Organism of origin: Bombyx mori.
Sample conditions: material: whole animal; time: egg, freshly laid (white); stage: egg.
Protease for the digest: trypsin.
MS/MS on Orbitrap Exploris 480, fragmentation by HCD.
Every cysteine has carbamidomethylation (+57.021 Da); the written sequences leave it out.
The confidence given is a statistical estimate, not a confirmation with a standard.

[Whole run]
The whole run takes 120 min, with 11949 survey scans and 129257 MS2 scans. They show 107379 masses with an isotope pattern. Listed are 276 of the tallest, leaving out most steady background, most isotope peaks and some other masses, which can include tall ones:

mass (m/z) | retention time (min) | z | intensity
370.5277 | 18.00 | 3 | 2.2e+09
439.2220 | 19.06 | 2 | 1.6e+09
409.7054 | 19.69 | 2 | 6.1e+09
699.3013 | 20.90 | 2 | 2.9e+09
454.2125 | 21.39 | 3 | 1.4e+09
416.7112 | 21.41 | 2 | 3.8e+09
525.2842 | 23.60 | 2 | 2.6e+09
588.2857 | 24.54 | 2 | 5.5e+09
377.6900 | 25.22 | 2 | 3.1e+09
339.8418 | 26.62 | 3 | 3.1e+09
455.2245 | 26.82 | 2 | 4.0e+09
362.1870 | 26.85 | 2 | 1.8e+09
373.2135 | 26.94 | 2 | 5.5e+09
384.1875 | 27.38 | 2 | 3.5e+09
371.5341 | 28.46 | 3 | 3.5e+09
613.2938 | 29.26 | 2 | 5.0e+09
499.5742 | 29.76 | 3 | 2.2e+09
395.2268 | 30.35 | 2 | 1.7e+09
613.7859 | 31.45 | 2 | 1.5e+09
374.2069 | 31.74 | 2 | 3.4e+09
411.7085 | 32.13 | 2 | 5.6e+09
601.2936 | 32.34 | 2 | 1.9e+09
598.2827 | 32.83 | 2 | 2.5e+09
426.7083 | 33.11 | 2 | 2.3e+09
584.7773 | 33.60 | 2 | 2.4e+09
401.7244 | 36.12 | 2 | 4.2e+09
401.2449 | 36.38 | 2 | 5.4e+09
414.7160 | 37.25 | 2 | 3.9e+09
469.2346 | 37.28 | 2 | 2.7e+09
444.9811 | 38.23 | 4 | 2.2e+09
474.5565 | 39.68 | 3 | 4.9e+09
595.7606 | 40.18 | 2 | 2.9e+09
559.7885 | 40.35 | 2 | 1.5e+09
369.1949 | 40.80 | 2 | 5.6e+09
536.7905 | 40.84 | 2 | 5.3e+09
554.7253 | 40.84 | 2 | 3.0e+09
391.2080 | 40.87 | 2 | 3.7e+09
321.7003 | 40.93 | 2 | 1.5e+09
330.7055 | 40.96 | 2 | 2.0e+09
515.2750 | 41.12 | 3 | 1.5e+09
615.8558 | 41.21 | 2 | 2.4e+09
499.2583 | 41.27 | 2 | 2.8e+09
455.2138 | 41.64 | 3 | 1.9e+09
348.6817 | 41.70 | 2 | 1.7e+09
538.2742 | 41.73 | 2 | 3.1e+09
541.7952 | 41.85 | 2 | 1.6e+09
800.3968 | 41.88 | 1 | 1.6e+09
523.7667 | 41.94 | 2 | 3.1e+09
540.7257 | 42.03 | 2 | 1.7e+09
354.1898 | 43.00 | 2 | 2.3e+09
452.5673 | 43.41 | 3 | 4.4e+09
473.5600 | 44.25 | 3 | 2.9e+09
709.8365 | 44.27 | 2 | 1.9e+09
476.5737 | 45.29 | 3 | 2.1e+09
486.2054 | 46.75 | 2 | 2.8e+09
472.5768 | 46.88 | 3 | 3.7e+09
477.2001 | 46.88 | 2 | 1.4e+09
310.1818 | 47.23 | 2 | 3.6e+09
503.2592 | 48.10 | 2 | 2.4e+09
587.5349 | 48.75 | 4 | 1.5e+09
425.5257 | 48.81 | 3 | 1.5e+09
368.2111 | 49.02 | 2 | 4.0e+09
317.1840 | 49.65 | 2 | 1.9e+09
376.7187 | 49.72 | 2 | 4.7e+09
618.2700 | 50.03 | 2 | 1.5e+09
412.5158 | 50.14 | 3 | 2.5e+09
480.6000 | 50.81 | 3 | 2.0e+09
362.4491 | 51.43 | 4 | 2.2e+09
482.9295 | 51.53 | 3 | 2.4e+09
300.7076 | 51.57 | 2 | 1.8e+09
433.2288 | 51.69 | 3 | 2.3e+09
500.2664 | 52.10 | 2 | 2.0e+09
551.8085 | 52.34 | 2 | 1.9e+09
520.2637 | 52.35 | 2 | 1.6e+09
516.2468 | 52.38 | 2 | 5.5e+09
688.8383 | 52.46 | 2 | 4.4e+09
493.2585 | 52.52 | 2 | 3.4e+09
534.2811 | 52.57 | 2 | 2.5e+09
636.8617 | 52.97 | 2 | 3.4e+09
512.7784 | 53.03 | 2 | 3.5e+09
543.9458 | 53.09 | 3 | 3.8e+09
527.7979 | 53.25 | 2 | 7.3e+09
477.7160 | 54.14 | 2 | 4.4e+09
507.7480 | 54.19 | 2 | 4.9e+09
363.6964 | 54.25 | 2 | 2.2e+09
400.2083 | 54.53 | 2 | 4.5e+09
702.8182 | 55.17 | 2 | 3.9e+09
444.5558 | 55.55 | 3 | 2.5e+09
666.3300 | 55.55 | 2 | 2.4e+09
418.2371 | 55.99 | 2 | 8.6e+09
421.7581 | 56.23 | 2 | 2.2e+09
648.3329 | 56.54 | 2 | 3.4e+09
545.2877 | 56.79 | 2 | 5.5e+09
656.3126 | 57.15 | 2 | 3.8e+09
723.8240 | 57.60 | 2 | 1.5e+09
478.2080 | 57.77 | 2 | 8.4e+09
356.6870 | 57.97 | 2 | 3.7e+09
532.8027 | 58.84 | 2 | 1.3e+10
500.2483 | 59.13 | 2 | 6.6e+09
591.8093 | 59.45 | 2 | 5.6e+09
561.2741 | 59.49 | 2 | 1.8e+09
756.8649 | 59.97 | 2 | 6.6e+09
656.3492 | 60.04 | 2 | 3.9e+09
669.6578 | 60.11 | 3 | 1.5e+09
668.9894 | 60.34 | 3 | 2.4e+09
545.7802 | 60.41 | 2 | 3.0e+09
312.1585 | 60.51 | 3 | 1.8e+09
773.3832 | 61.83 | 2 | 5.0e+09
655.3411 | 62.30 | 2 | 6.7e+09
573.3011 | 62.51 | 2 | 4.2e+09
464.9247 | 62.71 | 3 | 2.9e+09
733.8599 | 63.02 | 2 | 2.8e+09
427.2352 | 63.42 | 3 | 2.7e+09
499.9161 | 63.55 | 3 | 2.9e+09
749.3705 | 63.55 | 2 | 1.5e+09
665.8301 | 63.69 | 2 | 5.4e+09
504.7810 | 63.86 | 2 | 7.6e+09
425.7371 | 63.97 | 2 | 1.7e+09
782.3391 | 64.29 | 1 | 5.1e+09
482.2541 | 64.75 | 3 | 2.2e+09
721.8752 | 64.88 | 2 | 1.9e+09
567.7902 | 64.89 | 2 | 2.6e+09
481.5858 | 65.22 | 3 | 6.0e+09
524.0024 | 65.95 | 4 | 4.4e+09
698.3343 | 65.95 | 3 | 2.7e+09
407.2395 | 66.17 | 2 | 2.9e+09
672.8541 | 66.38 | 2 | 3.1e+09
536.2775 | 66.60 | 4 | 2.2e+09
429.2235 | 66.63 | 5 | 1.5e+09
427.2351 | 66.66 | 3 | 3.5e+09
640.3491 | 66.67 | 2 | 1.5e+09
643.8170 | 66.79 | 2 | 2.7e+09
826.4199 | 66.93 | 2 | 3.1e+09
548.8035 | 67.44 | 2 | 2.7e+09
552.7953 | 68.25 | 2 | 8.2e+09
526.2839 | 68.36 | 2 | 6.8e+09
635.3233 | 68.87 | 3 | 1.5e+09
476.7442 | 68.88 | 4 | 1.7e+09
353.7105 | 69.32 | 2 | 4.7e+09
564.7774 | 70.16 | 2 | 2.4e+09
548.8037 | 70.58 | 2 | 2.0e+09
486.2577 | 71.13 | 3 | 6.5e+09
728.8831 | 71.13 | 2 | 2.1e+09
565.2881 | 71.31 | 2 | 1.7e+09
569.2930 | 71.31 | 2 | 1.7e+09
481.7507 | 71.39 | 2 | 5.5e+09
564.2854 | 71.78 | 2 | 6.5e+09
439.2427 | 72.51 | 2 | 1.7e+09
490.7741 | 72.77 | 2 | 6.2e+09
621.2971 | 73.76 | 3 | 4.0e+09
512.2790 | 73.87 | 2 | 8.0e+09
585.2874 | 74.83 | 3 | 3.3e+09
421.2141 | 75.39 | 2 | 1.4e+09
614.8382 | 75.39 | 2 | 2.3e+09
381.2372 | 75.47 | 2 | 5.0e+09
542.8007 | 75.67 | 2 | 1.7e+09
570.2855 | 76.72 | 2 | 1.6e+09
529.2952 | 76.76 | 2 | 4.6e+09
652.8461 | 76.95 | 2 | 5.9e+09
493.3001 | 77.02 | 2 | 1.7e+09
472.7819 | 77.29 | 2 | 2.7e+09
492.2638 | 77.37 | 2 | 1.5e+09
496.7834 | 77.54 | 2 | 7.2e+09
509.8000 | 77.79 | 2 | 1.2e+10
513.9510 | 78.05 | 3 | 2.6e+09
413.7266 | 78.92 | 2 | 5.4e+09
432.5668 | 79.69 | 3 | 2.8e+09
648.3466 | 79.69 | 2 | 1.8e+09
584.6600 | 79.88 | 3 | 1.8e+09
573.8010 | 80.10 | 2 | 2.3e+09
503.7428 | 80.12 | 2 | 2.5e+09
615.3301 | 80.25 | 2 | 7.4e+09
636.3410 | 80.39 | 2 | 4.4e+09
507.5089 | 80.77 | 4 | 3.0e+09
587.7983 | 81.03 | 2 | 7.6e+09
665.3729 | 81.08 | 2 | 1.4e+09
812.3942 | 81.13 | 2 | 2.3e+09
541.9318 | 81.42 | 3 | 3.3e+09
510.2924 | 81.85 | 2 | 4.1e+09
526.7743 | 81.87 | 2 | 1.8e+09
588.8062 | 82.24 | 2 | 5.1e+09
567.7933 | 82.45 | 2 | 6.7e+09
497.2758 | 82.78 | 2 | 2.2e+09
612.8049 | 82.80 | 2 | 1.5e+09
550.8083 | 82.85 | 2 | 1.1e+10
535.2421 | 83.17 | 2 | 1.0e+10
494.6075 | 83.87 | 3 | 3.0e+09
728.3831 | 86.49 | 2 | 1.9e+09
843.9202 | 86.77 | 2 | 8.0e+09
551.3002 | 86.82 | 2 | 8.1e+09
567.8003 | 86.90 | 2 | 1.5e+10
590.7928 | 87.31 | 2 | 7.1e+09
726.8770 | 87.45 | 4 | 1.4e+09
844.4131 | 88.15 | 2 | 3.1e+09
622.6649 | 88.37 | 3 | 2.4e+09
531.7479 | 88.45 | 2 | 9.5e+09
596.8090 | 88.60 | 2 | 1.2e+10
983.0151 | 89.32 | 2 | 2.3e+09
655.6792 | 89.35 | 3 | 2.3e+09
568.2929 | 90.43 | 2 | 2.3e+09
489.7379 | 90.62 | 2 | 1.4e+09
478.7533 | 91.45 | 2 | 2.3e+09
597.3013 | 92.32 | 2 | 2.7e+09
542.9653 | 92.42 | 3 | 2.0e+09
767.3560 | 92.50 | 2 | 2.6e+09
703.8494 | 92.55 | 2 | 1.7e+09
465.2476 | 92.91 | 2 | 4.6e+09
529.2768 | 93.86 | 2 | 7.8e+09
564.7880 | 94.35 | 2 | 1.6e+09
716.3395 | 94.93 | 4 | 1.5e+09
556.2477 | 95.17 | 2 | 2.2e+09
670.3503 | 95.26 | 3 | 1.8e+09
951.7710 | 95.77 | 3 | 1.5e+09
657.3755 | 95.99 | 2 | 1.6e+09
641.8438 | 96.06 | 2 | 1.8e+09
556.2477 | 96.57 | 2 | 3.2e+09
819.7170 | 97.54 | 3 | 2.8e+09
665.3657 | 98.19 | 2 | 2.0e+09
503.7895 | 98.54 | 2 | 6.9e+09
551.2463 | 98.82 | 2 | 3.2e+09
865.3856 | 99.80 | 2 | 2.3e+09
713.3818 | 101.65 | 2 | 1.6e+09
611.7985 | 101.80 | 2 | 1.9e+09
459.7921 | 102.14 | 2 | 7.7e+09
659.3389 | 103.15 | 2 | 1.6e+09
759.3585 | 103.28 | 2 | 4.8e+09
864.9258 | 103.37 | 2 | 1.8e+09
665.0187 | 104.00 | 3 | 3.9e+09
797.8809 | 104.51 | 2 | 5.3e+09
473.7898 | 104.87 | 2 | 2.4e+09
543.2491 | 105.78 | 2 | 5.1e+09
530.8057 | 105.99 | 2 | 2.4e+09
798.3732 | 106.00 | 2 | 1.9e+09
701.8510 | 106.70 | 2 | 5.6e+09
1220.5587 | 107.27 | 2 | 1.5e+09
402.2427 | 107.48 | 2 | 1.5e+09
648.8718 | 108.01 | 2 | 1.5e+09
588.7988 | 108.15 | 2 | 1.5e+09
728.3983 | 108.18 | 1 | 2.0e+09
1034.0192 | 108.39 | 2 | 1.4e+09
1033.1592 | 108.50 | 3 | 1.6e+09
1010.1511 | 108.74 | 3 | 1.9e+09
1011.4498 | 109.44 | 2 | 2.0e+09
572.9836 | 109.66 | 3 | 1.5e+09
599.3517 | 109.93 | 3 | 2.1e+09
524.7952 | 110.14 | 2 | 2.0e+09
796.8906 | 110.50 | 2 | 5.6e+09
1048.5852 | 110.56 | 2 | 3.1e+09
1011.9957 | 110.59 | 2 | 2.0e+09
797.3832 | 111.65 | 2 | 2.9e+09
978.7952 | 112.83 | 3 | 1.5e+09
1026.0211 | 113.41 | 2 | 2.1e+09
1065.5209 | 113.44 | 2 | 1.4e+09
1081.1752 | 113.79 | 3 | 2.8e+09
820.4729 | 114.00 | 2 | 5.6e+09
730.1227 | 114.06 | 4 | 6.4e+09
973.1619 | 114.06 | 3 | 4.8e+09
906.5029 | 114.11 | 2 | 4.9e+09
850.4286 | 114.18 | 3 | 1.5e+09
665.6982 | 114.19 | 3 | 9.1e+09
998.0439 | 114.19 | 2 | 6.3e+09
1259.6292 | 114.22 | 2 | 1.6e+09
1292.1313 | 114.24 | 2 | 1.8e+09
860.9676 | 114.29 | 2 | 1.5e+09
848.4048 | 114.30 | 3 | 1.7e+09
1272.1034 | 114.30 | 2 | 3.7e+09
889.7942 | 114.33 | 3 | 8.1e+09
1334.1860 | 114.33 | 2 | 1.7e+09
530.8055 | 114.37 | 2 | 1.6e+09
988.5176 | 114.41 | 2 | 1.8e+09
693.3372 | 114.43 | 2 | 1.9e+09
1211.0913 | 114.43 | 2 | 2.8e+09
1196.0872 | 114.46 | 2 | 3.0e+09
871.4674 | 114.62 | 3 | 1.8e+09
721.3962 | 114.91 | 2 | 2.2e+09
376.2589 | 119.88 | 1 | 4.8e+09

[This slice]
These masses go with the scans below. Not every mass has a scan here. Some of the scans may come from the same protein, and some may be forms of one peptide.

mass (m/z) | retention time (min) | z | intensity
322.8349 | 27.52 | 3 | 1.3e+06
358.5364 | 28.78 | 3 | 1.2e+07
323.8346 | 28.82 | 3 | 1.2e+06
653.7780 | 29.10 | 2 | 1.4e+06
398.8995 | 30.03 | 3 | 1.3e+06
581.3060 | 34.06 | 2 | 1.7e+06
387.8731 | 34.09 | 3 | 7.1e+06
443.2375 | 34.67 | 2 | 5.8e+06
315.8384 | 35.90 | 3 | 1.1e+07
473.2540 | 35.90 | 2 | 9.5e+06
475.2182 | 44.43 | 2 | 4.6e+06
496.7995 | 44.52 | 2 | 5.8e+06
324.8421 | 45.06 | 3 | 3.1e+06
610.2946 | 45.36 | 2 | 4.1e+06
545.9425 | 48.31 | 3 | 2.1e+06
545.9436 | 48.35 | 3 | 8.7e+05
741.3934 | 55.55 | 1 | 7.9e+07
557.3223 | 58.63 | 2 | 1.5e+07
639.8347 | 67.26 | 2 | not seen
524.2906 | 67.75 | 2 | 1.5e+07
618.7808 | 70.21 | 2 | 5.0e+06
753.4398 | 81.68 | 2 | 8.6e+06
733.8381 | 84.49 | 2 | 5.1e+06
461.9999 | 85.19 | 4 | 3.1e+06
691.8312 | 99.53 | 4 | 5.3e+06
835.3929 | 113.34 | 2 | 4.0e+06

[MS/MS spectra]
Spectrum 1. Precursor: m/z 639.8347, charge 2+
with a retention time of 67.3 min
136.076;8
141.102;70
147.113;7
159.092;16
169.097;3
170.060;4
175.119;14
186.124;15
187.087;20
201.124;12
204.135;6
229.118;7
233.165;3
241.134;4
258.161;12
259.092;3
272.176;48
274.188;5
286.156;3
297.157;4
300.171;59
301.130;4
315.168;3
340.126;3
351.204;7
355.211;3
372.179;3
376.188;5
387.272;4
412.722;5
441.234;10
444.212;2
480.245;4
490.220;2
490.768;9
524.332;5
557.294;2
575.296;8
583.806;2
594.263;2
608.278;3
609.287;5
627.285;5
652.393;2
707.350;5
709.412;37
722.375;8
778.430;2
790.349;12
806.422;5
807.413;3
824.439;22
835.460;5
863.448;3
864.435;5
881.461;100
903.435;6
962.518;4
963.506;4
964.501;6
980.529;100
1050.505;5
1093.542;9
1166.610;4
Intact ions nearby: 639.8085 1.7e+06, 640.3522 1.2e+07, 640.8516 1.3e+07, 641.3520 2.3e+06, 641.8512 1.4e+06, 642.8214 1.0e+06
Peaks accounted for:
147.113  y(1)
204.135  y(2)
351.204  y(3)
480.245  y(4)
609.287  y(5)
722.375  y(6)
835.460  y(7)
964.501  y(8)
1093.542  y(9)
186.124  b(2)
315.168  b(3)
444.212  b(4)
557.294  b(5)
169.097  b(2)-NH3
297.157  b(3)-H2O
Peptide: GKEEILEEFGK - fairly high, 90%
Source protein: RRM domain-containing protein (A0A8R2LUC2)
Looks chimeric with: LWVGNGEHIVR [z=2] - y(1) 175.119, y(2) 274.188, b(2) 300.171, y(3) 387.272, y(4) 524.332, y(7) 824.439, y(8) 881.461, y(9) 980.529, y(10) 1166.610

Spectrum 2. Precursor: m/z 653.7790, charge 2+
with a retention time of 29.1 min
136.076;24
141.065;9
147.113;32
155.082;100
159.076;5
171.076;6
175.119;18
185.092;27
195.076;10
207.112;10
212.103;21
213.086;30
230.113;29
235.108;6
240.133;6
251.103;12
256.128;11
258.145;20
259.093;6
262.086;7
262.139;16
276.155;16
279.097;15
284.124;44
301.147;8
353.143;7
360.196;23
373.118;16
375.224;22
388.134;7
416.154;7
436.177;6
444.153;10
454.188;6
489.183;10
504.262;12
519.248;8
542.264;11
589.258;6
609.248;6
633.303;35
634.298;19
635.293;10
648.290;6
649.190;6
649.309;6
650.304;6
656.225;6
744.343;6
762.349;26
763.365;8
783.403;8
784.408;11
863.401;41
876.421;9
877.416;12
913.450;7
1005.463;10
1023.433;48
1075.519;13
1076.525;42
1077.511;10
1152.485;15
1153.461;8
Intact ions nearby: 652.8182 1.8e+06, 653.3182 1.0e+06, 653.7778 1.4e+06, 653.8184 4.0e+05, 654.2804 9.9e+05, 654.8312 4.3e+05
Peaks accounted for:
147.113  y(1)
276.155  y(2)
375.224  y(3)
504.262  y(4)
633.303  y(5)
762.349  y(6)
863.401  y(7)
1023.433  y(8)
1152.485  y(9)
155.082  b(2)
284.124  b(3)
444.153  b(4)
258.145  y(2)-H2O
744.343  y(6)-H2O
656.225  b(6)-H2O
256.128  a(3)
259.093  int(EE)
262.086  int(CT)
388.134  int(EEE)
489.183  int(TEEE)
Peptide: [+26.0157]-AGECTEEEVEK - fairly high, 90%
Source protein: Small ribosomal subunit protein uS13 (692720, A0A8R2R8E3)

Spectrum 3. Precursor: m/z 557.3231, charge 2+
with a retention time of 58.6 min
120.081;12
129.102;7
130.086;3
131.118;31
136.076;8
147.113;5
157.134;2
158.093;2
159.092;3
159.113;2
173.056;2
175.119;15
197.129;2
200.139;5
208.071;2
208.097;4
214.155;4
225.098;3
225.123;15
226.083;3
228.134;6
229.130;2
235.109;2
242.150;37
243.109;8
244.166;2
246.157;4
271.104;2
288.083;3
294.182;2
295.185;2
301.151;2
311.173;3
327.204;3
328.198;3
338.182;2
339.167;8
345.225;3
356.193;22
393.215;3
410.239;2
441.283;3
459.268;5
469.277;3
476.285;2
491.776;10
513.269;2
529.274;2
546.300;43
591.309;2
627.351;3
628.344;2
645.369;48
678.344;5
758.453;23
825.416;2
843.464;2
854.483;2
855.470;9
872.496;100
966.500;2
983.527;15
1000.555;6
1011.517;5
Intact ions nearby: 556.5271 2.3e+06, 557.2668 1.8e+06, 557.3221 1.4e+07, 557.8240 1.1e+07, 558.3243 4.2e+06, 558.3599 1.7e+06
Peaks accounted for:
175.119  y(1)
246.157  y(2)
345.225  y(3)
459.268  y(4)
546.300  y(5)
645.369  y(6)
758.453  y(7)
872.496  y(8)
1000.555  y(9)
242.150  b(2)
356.193  b(3)
469.277  b(4)
158.093  y(1)-NH3
229.130  y(2)-NH3
529.274  y(5)-NH3
628.344  y(6)-NH3
854.483  y(8)-H2O
855.470  y(8)-NH3
983.527  y(9)-NH3
491.776  y(9)-H2O^2
225.123  b(2)-NH3
338.182  b(3)-H2O
339.167  b(3)-NH3
214.155  a(2)
328.198  a(3)
441.283  a(4)
200.139  int(NL-CO)
228.134  int(NL)
243.109  int(QN)
301.151  int(VSN)
327.204  int(NLV)
Peptide: IQNLVSNVAR - high, 99%
Source protein: BOS complex subunit NCLN (A0A8R1WPS8)

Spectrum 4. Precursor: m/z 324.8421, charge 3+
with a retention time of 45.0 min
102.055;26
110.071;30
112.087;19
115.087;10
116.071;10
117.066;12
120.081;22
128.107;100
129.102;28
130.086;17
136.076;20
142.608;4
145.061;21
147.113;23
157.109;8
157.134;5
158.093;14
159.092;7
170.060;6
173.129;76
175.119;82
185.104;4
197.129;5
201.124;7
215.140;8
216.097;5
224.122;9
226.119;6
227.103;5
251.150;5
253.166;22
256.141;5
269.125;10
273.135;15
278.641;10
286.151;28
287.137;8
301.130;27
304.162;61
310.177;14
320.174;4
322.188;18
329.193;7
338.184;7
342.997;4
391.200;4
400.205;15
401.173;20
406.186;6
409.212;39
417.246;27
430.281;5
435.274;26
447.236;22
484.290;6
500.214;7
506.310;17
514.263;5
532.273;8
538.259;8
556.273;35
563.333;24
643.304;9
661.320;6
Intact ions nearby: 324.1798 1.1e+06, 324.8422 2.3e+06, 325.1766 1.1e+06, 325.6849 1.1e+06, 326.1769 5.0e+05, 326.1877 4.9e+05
Peaks accounted for:
175.119  y(1)
304.162  y(2)
417.246  y(3)
532.273  y(4)
661.320  y(5)
409.212  y(6)^2
556.273  b(4)
278.641  b(4)^2
157.109  y(1)-H2O
158.093  y(1)-NH3
286.151  y(2)-H2O
287.137  y(2)-NH3
514.263  y(4)-H2O
643.304  y(5)-H2O
400.205  y(6)-H2O^2
538.259  b(4)-H2O
128.107  a(1)
102.055  imm. E
112.087  imm. R-NH3
Peptide: [+42.0106]-LREDLER - fairly high, 90%
Source protein: Small ribosomal subunit protein uS13 (692720, A0A8R2R8E3)

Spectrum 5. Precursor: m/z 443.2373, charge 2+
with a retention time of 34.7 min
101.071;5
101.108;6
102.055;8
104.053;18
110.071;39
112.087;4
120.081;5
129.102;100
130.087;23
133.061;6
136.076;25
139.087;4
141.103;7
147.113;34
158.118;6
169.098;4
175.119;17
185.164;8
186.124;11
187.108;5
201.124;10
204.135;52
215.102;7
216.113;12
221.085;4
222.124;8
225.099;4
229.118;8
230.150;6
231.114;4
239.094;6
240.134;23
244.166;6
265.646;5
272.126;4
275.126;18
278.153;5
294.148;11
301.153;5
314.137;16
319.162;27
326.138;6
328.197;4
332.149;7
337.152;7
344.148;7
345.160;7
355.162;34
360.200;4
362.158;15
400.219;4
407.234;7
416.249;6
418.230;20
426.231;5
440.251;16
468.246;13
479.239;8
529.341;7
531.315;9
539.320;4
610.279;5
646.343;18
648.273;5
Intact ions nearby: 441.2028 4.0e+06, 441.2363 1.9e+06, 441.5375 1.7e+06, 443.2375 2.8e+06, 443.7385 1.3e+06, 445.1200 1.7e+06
Peaks accounted for:
147.113  y(1)
204.135  y(2)
319.162  y(3)
418.230  y(4)
531.315  y(5)
646.343  y(6)
240.134  b(2)
355.162  b(3)
468.246  b(4)
129.102  y(1)-H2O
130.087  y(1)-NH3
186.124  y(2)-H2O
187.108  y(2)-NH3
301.153  y(3)-H2O
400.219  y(4)-H2O
222.124  b(2)-H2O
337.152  b(3)-H2O
440.251  a(4)
272.126  int(VDG)
101.071  imm. Q
101.108  imm. K
Peptide: [-17.0265]-QKDIVDGK - high, 99%
Source protein: Small ribosomal subunit protein uS13 (692720, A0A8R2R8E3)

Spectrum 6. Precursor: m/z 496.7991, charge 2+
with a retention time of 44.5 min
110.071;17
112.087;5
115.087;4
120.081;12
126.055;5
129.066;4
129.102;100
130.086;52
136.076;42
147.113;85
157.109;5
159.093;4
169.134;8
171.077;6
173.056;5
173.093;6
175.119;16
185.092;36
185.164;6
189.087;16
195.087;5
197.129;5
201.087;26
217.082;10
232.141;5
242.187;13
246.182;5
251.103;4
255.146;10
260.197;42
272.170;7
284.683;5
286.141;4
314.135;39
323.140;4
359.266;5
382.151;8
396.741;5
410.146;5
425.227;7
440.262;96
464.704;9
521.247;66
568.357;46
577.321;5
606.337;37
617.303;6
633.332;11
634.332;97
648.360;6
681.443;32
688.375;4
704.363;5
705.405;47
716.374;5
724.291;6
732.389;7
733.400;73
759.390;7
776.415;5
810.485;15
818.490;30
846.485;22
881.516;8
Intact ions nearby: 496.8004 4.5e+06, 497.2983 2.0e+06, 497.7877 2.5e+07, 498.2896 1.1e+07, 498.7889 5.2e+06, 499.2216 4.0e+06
Peaks accounted for:
147.113  y(1)
260.197  y(2)
359.266  y(3)
521.247  b(4)
634.332  b(5)
733.400  b(6)
846.485  b(7)
129.102  y(1)-H2O
130.086  y(1)-NH3
242.187  y(2)-H2O
617.303  b(5)-NH3
716.374  b(6)-NH3
606.337  a(5)
705.405  a(6)
818.490  a(7)
251.103  int(YS)
112.087  imm. R-NH3
136.076  imm. Y
Peptide: RYSNIVLK - medium, 75%
Source protein: Small ribosomal subunit protein uS13 (692720, A0A8R2R8E3), if the peptide is right

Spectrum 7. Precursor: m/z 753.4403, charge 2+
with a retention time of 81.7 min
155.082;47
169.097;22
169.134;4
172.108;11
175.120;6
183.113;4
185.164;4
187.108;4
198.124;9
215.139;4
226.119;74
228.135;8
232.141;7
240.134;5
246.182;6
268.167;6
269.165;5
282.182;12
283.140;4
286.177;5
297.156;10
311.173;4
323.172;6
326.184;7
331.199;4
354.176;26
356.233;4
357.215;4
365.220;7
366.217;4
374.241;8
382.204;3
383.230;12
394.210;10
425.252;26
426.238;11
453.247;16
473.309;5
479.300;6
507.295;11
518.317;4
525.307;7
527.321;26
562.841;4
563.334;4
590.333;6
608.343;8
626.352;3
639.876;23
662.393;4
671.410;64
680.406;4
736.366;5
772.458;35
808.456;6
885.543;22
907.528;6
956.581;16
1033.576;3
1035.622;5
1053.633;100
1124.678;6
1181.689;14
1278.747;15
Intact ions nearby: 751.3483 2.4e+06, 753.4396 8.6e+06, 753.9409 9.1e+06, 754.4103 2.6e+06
Peaks accounted for:
246.182  y(2)
374.241  y(3)
473.309  y(4)
671.410  y(6)
772.458  y(7)
885.543  y(8)
956.581  y(9)
1053.633  y(10)
527.321  y(10)^2
1124.678  y(11)
562.841  y(11)^2
1181.689  y(12)
1278.747  y(13)
639.876  y(13)^2
228.135  b(3)
453.247  b(6)
1033.576  b(12)
356.233  y(3)-H2O
357.215  y(3)-NH3
1035.622  y(10)-H2O
518.317  y(10)-H2O^2
680.406  y(14)-H2O^2
425.252  a(6)
155.082  int(PG)
169.097  int(AP)
215.139  int(LT)
226.119  int(PGA)
240.134  int(APA)
268.167  int(ALT-H2O)
282.182  int(PAL)
286.177  int(ALT)
297.156  int(GAPA)
311.173  int(GVPG)
323.172  int(PGAP)
383.230  int(PALT)
394.210  int(PGAPA)
426.238  int(PTVQ)
507.295  int(PGAPAL)
525.307  int(PTVQV)
Peptide: AGVPGAPALTPTVQVK - high, 99%
Source protein: RRM domain-containing protein (A0A8R2LUC2)

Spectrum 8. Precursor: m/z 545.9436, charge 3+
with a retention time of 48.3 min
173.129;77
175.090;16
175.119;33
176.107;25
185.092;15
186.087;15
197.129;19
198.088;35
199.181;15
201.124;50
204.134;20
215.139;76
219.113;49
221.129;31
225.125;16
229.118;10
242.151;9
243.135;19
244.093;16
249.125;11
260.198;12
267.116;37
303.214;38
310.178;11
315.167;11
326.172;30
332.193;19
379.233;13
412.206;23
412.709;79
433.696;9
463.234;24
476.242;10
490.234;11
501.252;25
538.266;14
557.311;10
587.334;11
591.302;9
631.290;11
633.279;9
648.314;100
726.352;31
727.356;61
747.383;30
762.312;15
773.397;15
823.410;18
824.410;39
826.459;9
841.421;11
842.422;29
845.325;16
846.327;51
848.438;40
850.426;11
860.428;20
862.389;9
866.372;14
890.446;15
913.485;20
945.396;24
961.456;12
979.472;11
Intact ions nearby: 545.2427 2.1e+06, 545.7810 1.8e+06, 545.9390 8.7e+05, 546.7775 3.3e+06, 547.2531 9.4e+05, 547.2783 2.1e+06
Peaks accounted for:
175.119  y(1)
303.214  y(2)
826.459  y(7)
913.485  y(8)
557.311  y(10)^2
267.116  a(2)
Peptide: YMEVTVSTHAVDKR - fairly high, 90%
Source protein: BOS complex subunit NCLN (A0A8R1WPS8)

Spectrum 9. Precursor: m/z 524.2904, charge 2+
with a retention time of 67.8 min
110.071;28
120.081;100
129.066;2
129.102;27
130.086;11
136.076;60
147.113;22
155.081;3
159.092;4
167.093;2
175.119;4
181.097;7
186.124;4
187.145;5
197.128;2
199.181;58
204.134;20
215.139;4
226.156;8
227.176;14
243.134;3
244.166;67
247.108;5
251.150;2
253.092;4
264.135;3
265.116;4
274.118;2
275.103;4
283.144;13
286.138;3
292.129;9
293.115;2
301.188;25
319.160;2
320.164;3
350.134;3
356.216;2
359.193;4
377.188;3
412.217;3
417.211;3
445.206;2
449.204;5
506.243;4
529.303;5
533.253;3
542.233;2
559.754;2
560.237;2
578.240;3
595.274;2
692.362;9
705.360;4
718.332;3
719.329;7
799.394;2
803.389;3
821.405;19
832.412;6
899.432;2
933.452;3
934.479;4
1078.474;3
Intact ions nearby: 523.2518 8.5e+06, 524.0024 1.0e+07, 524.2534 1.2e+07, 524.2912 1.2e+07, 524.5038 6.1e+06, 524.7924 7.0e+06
Peaks accounted for:
147.113  y(1)
244.166  y(2)
359.193  y(3)
529.303  y(5)
692.362  y(6)
821.405  y(7)
227.176  b(2)
356.216  b(3)
129.102  y(1)-H2O
130.086  y(1)-NH3
226.156  y(2)-H2O
803.389  y(7)-H2O
199.181  a(2)
215.139  int(IE-CO)
243.134  int(IE)
275.103  int(EY-H2O)
286.138  int(GLD)
293.115  int(EY)
350.134  int(EYG)
449.204  int(YGLD)
136.076  imm. Y
Peptide: LIEYGLDPK - high, 99%
Source protein: RRM domain-containing protein (A0A8R2LUC2)

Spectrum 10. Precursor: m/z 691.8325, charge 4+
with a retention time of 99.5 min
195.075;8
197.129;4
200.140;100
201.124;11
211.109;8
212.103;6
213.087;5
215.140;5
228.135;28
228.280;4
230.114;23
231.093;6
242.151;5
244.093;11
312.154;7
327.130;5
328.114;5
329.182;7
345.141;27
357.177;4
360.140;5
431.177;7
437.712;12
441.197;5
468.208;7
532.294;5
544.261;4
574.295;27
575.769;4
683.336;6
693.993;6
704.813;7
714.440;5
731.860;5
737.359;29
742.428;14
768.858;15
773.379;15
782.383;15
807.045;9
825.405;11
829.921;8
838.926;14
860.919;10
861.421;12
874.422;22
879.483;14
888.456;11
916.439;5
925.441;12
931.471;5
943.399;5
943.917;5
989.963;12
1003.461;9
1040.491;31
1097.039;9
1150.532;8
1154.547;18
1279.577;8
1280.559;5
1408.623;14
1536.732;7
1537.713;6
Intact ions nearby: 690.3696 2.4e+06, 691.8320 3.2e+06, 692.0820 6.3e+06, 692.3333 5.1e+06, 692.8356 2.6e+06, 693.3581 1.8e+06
Peaks accounted for:
574.295  y(5)
737.359  y(6)
874.422  y(7)
437.712  y(7)^2
1003.461  y(8)
1150.532  y(9)
575.769  y(9)^2
1279.577  y(10)
1408.623  y(11)
704.813  y(11)^2
768.858  y(12)^2
825.405  y(13)^2
860.919  y(14)^2
925.441  y(15)^2
989.963  y(16)^2
1040.491  y(17)^2
693.993  y(17)^3
1097.039  y(18)^2
1154.547  y(19)^2
228.135  b(2)
329.182  b(3)
916.439  y(15)-H2O^2
211.109  b(2)-NH3
312.154  b(3)-NH3
200.140  a(2)
197.129  int(LT-H2O)
212.103  int(TQ-H2O)
215.140  int(LT)
230.114  int(TQ)
244.093  int(QD)
327.130  int(TQD-H2O)
345.141  int(TQD)
357.177  int(QDI)
360.140  int(TEE)
431.177  int(TEEA)
861.421  y(14)^2 isotope
Peptide: NLTQDITEEALKEEFEHYGNVER - high, 99%
Source protein: RRM domain-containing protein (A0A8R2LUC2)

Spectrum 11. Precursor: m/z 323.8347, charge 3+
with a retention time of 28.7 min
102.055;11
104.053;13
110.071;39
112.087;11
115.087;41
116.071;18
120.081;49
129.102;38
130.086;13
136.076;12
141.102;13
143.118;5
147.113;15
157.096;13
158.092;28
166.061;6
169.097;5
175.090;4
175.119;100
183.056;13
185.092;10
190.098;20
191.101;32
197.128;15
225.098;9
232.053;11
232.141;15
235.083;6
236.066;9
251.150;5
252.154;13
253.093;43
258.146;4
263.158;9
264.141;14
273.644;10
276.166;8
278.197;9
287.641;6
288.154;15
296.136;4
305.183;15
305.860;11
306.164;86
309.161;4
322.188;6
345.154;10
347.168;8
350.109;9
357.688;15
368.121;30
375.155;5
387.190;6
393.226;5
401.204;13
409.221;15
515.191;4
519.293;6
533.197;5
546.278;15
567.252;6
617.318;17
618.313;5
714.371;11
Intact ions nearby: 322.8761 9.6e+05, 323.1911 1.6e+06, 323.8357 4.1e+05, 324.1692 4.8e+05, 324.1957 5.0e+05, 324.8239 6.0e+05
Peaks accounted for:
175.119  y(1)
322.188  y(2)
409.221  y(3)
546.278  y(4)
273.644  y(4)^2
617.318  y(5)
309.161  y(5)^2
714.371  y(6)
357.688  y(6)^2
401.204  y(7)^2
169.097  b(2)
158.092  y(1)-NH3
141.102  a(2)
296.136  int(AHS)
110.071  imm. H
112.087  imm. R-NH3
120.081  imm. F
Peptide: APSPAHSFR - high, 99%
Source protein: BOS complex subunit NCLN (A0A8R1WPS8)

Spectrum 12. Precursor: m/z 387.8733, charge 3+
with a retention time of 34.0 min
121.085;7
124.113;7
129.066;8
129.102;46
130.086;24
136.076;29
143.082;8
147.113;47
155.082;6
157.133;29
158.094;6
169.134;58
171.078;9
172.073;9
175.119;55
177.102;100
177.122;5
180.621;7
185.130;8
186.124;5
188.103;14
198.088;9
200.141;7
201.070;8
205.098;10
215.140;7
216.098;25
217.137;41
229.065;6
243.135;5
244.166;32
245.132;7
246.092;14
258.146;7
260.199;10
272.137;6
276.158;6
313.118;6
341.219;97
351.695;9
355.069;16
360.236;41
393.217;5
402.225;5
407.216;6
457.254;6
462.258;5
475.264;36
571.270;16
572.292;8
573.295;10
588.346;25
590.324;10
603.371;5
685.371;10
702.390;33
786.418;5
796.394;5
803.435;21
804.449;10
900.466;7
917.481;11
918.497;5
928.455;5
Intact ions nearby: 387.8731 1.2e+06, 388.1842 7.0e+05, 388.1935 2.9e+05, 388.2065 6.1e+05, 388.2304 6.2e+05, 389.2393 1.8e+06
Peaks accounted for:
175.119  y(1)
360.236  y(3)
180.621  y(3)^2
475.264  y(4)
588.346  y(5)
702.390  y(6)
351.695  y(6)^2
803.435  y(7)
402.225  y(7)^2
917.481  y(8)
245.132  b(2)
158.094  y(1)-NH3
457.254  y(4)-H2O
786.418  y(7)-NH3
393.217  y(7)-H2O^2
217.137  a(2)
Peptide: IMNTNIDGKR - high, 99%
Source protein: Small ribosomal subunit protein uS13 (692720, A0A8R2R8E3)

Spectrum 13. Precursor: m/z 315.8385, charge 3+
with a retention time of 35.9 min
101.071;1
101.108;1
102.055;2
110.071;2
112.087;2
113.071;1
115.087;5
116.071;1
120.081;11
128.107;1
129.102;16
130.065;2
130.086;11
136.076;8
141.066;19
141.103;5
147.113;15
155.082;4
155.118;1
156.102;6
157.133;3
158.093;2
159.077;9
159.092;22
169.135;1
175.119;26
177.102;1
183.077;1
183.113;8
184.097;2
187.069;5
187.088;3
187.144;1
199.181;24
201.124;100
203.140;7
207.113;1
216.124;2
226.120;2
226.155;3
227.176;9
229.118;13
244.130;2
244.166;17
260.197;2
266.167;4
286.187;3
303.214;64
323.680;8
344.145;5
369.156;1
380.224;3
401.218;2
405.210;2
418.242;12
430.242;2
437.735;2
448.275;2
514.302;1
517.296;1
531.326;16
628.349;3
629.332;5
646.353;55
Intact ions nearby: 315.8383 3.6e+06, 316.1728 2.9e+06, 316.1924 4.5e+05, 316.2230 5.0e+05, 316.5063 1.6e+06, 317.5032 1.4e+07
Peaks accounted for:
175.119  y(1)
303.214  y(2)
418.242  y(3)
531.326  y(4)
266.167  y(4)^2
646.353  y(5)
323.680  y(5)^2
216.124  y(5)^3
380.224  y(6)^2
437.735  y(7)^2
187.069  b(2)
158.093  y(1)-NH3
286.187  y(2)-NH3
401.218  y(3)-NH3
514.302  y(4)-NH3
629.332  y(5)-NH3
159.077  a(2)
344.145  int(DID)
101.108  imm. K
112.087  imm. R-NH3
Peptide: ADIDLDKR - high, 99%
Source protein: Small ribosomal subunit protein uS13 (692720, A0A8R2R8E3)

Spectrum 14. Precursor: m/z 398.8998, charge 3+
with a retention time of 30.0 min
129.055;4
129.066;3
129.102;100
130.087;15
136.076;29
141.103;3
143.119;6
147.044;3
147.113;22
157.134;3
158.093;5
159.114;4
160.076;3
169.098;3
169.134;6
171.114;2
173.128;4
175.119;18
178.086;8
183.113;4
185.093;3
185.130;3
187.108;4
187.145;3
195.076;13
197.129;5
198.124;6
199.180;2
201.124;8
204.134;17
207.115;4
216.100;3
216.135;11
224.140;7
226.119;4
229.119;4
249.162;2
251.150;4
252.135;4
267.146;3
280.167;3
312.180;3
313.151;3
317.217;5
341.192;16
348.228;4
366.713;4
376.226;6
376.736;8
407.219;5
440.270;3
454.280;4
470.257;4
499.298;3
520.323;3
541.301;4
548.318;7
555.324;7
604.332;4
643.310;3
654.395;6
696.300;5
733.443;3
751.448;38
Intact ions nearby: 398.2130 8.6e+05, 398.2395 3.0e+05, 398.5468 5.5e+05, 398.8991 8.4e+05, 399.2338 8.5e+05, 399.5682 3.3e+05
Peaks accounted for:
147.113  y(1)
204.134  y(2)
341.192  y(3)
454.280  y(4)
555.324  y(5)
654.395  y(6)
751.448  y(7)
376.226  y(7)^2
440.270  y(8)^2
229.119  b(2)
541.301  b(5)
129.102  y(1)-H2O
130.087  y(1)-NH3
187.108  y(2)-NH3
733.443  y(7)-H2O
201.124  a(2)
548.318  int(PVTLH)
Peptide: LDSKPVTLHGK - high, 99%
Source protein: BOS complex subunit NCLN (A0A8R1WPS8)

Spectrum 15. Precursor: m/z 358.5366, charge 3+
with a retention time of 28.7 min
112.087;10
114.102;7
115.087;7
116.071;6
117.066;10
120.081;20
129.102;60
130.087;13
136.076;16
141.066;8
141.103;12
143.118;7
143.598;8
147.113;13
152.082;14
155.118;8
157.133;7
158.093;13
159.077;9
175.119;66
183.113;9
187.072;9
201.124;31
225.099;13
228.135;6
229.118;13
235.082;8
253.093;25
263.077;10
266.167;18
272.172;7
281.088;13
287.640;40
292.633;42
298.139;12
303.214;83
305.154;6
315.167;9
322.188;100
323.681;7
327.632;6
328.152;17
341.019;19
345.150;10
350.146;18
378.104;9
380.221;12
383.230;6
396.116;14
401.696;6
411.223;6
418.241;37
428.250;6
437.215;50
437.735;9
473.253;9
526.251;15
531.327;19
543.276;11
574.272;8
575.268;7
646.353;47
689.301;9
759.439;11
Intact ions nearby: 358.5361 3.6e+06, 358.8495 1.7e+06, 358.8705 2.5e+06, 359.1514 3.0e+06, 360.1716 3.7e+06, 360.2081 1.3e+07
Relative to scan 13, this peptide measures about 128.09 Da heavier. The peaks in common include scan 13's y(2), y(3), y(4), y(4)^2, y(5), y(5)^2, y(6)^2 and y(7)^2. Moved by the same mass: that scan's b(2) to 315.167 (b(3) here).
Peaks accounted for:
175.119  y(1)
303.214  y(2)
418.241  y(3)
531.327  y(4)
266.167  y(4)^2
646.353  y(5)
323.681  y(5)^2
759.439  y(6)
380.221  y(6)^2
437.735  y(7)^2
473.253  y(8)^2
315.167  b(3)
428.250  b(4)
543.276  b(5)
158.093  y(1)-NH3
143.598  y(2)-NH3^2
183.113  b(2)-NH3
298.139  b(3)-NH3
411.223  b(4)-NH3
526.251  b(5)-NH3
112.087  imm. R-NH3
Peptide: KADIDLDKR - high, 99%
Source protein: Small ribosomal subunit protein uS13 (692720, A0A8R2R8E3)

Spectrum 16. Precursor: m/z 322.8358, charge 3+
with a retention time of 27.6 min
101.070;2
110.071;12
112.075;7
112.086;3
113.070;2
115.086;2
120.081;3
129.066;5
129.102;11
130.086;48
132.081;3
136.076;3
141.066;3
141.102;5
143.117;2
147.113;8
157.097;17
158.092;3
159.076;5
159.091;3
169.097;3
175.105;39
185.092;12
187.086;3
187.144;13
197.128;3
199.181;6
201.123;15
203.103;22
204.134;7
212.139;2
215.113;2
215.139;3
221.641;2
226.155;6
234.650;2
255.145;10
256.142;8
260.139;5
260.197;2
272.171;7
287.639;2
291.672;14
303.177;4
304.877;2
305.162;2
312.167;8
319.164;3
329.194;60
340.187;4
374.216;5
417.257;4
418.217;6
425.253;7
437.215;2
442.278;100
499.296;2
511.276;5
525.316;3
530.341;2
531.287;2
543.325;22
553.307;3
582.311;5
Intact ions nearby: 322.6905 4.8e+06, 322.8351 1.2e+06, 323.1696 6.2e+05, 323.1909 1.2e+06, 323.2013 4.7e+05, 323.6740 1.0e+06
Peaks accounted for:
303.177  y(2)
374.216  y(3)
511.276  y(4)
256.142  y(4)^2
582.311  y(5)
340.187  y(6)^2
158.092  y(1)-NH3
260.139  a(2)
101.070  imm. Q
110.071  imm. H
112.086  imm. R-NH3
159.091  imm. W
Peptide: TWPAHAQR - fairly high, 90%
Source protein: RRM domain-containing protein (A0A8R2LUC2)

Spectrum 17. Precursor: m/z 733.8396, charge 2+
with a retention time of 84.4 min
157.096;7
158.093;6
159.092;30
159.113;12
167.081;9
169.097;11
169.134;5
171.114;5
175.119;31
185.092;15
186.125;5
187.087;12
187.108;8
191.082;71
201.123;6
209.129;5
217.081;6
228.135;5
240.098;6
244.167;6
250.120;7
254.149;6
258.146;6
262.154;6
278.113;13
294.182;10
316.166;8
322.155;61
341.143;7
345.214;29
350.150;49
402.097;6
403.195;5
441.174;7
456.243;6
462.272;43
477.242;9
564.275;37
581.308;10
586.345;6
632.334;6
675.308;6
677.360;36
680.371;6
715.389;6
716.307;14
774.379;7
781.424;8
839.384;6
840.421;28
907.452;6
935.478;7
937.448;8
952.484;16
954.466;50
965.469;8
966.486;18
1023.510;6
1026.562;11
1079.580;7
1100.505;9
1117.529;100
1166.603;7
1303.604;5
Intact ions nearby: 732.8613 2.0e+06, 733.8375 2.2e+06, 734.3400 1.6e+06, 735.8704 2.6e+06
Peaks accounted for:
175.119  y(1)
262.154  y(2)
477.242  y(4)
564.275  y(5)
677.360  y(6)
840.421  y(7)
954.466  y(8)
1117.529  y(9)
1303.604  y(10)
350.150  b(2)
158.093  y(1)-NH3
937.448  y(8)-NH3
1100.505  y(9)-NH3
322.155  a(2)
201.123  int(LS)
250.120  int(YN-CO)
278.113  int(YN)
159.092  imm. W
Peptide: YWYNYLSSQSR - high, 99%
Source protein: BOS complex subunit NCLN (A0A8R1WPS8)

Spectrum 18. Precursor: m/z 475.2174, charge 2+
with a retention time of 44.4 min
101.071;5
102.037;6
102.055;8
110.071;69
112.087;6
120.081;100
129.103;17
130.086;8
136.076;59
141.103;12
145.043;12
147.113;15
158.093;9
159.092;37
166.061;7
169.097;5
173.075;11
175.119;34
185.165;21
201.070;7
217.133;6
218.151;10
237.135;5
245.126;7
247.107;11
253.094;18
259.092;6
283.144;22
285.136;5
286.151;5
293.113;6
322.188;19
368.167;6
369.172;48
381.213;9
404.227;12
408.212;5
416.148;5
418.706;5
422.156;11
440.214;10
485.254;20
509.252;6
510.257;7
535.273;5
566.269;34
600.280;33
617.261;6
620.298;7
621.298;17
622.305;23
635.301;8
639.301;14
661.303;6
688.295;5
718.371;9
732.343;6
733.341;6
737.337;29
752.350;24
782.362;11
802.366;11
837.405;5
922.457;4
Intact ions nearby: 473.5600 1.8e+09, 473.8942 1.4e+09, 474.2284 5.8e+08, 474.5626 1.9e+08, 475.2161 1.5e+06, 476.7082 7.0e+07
Peaks accounted for:
147.113  y(1)
218.151  y(2)
381.213  y(3)
510.257  y(4)
639.301  y(5)
802.366  y(6)
129.103  y(1)-H2O
130.086  y(1)-NH3
283.144  a(2)
422.156  int(YEE)
102.055  imm. E
120.081  imm. F
136.076  imm. Y
Peptide: FYEEYAK - high, 99%
Source protein: BOS complex subunit NCLN (A0A8R1WPS8)

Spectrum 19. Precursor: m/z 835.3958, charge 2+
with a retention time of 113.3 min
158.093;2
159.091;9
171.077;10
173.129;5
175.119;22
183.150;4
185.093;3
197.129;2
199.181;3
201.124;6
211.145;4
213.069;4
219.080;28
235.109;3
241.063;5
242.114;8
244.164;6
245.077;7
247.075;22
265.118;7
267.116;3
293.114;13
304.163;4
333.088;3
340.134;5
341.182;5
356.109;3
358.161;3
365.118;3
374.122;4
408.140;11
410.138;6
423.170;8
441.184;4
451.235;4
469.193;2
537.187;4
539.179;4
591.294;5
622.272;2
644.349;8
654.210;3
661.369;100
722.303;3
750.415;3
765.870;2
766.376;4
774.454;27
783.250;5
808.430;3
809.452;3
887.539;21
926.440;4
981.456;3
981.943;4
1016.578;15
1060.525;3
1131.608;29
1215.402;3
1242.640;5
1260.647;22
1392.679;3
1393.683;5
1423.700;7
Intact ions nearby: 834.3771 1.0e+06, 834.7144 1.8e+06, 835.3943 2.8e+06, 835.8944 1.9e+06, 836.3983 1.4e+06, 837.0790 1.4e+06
Peaks accounted for:
175.119  y(1)
304.163  y(2)
451.235  y(3)
661.369  y(5)
774.454  y(6)
887.539  y(7)
1016.578  y(8)
1131.608  y(9)
1260.647  y(10)
1423.700  y(11)
247.075  b(2)
410.138  b(3)
539.179  b(4)
654.210  b(5)
783.250  b(6)
158.093  y(1)-NH3
644.349  y(5)-NH3
1242.640  y(10)-H2O
219.080  a(2)
183.150  int(IP-CO)
211.145  int(IP)
245.077  int(ED)
265.118  int(YE-CO)
293.114  int(YE)
356.109  int(EDE-H2O)
358.161  int(DEL)
374.122  int(EDE)
408.140  int(YED)
537.187  int(YEDE)
Peptide: DMYEDELIPLFER - high, 99%
Source protein: RRM domain-containing protein (A0A8R2LUC2)

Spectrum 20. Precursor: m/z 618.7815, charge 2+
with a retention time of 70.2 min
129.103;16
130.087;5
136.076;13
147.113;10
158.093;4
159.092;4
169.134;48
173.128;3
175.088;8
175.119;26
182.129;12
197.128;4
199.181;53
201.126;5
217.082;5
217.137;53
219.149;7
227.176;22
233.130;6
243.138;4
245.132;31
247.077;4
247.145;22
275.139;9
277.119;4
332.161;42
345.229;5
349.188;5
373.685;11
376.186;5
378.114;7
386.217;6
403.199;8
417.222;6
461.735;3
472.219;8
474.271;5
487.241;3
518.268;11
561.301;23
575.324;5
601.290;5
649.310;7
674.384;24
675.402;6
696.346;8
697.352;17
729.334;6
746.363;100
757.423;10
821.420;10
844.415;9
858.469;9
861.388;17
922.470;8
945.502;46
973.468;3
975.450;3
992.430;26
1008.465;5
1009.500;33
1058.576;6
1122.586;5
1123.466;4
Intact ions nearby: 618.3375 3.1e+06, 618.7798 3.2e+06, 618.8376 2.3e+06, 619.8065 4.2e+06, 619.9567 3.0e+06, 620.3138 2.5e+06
Peaks accounted for:
175.119  y(1)
417.222  y(4)
518.268  y(5)
649.310  y(6)
746.363  y(7)
373.685  y(7)^2
861.388  y(8)
992.430  y(9)
1123.466  y(10)
245.132  b(2)
158.093  y(1)-NH3
729.334  y(7)-NH3
217.137  a(2)
378.114  int(MMD)
Peptide: LMMDPMTGANR - high, 99%
Source protein: RRM domain-containing protein (A0A8R2LUC2)
Looks chimeric with: ILSTM[+15.9949]LSEAVR [z=2] - b(2) 227.176, y(4) 474.271, y(5) 561.301, y(6) 674.384, y(7) 821.420, y(8) 922.470, y(9) 1009.500, y(10) 1122.586

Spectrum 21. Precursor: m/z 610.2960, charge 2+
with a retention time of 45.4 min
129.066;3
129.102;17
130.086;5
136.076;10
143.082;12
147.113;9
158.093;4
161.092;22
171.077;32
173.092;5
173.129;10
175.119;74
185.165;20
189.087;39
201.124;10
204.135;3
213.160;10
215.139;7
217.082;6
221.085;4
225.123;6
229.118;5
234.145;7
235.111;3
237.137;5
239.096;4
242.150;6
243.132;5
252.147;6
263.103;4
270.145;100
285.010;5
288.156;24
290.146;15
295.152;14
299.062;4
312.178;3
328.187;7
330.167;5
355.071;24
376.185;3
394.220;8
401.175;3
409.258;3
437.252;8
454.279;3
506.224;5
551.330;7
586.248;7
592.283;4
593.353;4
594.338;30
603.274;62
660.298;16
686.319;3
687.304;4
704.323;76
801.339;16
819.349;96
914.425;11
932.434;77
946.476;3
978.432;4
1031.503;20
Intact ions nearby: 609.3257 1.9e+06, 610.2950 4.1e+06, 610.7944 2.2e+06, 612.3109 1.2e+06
Peaks accounted for:
175.119  y(1)
290.146  y(2)
506.224  y(4)
603.274  y(5)
704.323  y(6)
819.349  y(7)
932.434  y(8)
1031.503  y(9)
189.087  b(2)
288.156  b(3)
158.093  y(1)-NH3
401.175  y(3)-H2O
586.248  y(5)-NH3
801.339  y(7)-H2O
914.425  y(8)-H2O
171.077  b(2)-H2O
270.145  b(3)-H2O
161.092  a(2)
173.129  int(TV-CO)
185.165  int(VL-CO)
201.124  int(TV)
213.160  int(VL)
217.082  int(DT)
229.118  int(LD)
328.187  int(VLD)
330.167  int(LDT)
Peptide: STVLDTPSEDR - high, 99%
Source protein: BOS complex subunit NCLN (A0A8R1WPS8)

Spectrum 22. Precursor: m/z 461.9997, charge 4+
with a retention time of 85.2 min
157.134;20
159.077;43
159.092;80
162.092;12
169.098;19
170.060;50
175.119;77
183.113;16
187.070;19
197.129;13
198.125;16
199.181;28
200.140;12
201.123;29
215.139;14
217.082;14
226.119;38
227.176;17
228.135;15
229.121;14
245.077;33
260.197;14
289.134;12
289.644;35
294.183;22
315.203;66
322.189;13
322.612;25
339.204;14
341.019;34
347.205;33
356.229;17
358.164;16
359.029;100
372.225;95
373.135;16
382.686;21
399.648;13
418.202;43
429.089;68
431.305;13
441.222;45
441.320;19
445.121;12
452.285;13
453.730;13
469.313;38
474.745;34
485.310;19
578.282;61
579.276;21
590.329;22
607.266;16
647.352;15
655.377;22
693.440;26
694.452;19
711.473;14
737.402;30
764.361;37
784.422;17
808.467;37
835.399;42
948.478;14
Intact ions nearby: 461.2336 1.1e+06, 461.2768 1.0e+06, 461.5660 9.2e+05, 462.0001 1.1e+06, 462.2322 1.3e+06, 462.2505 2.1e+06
Peaks accounted for:
175.119  y(1)
441.222  y(3)
578.282  y(4)
289.644  y(4)^2
764.361  y(5)
382.686  y(5)^2
835.399  y(6)
418.202  y(6)^2
948.478  y(7)
474.745  y(7)^2
356.229  b(3)
469.313  b(4)
655.377  b(6)
784.422  b(7)
339.204  b(3)-NH3
452.285  b(4)-NH3
441.320  a(4)
358.164  int(DEL)
159.092  imm. W
Peptide: KINLADELLAWHHER - high, 99%
Source protein: BOS complex subunit NCLN (A0A8R1WPS8)

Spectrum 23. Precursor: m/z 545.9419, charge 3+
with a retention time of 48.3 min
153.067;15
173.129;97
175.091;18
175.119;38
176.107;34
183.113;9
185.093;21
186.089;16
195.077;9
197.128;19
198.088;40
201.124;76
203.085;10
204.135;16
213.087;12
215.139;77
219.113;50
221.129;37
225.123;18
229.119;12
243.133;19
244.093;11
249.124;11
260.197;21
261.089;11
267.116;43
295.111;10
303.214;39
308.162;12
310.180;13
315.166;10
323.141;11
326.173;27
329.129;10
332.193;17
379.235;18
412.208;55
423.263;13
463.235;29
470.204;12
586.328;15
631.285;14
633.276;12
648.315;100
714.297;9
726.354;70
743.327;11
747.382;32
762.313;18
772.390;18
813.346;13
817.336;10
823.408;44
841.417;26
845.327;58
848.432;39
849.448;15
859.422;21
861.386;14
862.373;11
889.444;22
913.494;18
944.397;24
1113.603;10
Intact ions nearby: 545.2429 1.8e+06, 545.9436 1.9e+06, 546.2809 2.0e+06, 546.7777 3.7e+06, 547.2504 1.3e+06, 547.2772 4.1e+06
Same precursor as scan 8 and at about the same time. Recurring here: scan 8's y(1), y(2) and y(8).
Peaks accounted for:
175.119  y(1)
303.214  y(2)
913.494  y(8)
1113.603  y(10)
295.111  b(2)
267.116  a(2)
Peptide: YMEVTVSTHAVDKR - fairly high, 90%
Source protein: BOS complex subunit NCLN (A0A8R1WPS8)

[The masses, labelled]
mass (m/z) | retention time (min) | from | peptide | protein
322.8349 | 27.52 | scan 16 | TWPAHAQR | RRM domain-containing protein (A0A8R2LUC2)
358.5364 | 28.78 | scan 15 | KADIDLDKR | Small ribosomal subunit protein uS13 (A0A8R2R8E3)
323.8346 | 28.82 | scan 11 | APSPAHSFR | BOS complex subunit NCLN (A0A8R1WPS8)
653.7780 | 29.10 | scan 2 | [+26.0157]-AGECTEEEVEK | Small ribosomal subunit protein uS13 (A0A8R2R8E3)
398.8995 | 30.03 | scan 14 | LDSKPVTLHGK | BOS complex subunit NCLN (A0A8R1WPS8)
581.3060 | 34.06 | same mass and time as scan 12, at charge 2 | IMNTNIDGKR | Small ribosomal subunit protein uS13 (A0A8R2R8E3)
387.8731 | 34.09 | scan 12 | IMNTNIDGKR | Small ribosomal subunit protein uS13 (A0A8R2R8E3)
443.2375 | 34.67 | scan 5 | [-17.0265]-QKDIVDGK | Small ribosomal subunit protein uS13 (A0A8R2R8E3)
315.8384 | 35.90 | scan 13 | ADIDLDKR | Small ribosomal subunit protein uS13 (A0A8R2R8E3)
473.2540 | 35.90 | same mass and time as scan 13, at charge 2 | ADIDLDKR | Small ribosomal subunit protein uS13 (A0A8R2R8E3)
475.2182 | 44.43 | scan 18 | FYEEYAK | BOS complex subunit NCLN (A0A8R1WPS8)
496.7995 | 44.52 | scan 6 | RYSNIVLK (uncertain) | Small ribosomal subunit protein uS13 (A0A8R2R8E3), if the peptide is right
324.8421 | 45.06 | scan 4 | [+42.0106]-LREDLER | Small ribosomal subunit protein uS13 (A0A8R2R8E3)
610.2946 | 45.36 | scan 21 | STVLDTPSEDR | BOS complex subunit NCLN (A0A8R1WPS8)
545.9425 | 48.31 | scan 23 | YMEVTVSTHAVDKR | BOS complex subunit NCLN (A0A8R1WPS8)
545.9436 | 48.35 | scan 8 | YMEVTVSTHAVDKR | BOS complex subunit NCLN (A0A8R1WPS8)
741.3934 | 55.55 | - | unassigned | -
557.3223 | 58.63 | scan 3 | IQNLVSNVAR | BOS complex subunit NCLN (A0A8R1WPS8)
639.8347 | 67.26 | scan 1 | GKEEILEEFGK | RRM domain-containing protein (A0A8R2LUC2)
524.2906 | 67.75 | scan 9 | LIEYGLDPK | RRM domain-containing protein (A0A8R2LUC2)
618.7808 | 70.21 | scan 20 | LMMDPMTGANR | RRM domain-containing protein (A0A8R2LUC2)
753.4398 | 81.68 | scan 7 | AGVPGAPALTPTVQVK | RRM domain-containing protein (A0A8R2LUC2)
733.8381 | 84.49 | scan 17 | YWYNYLSSQSR | BOS complex subunit NCLN (A0A8R1WPS8)
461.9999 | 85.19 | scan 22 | KINLADELLAWHHER | BOS complex subunit NCLN (A0A8R1WPS8)
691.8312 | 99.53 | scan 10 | NLTQDITEEALKEEFEHYGNVER | RRM domain-containing protein (A0A8R2LUC2)
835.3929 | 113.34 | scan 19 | DMYEDELIPLFER | RRM domain-containing protein (A0A8R2LUC2)

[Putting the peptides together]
- Scans 1, 7, 9, 10, 16, 19 and 20: 7 peptides of RRM domain-containing protein (A0A8R2LUC2). These scans cover residues 29-37, 107-122, 175-187, 196-206, 258-268, 348-370 and 497-504 of its 588 residues.
- Scans 2, 4, 5, 12, 13 and 15: 6 peptides of Small ribosomal subunit protein uS13 (692720, A0A8R2R8E3). These scans cover residues 17-26, 49-68, 89-96 and 109-115 of its 154 residues. Scan 6 may belong here too.
- Scans 3, 8, 11, 14, 17, 18, 21, 22 and 23: 8 peptides of BOS complex subunit NCLN (A0A8R1WPS8). These scans cover residues 193-203, 324-332, 343-357, 380-400, 437-447, 471-484 and 533-539 of its 548 residues.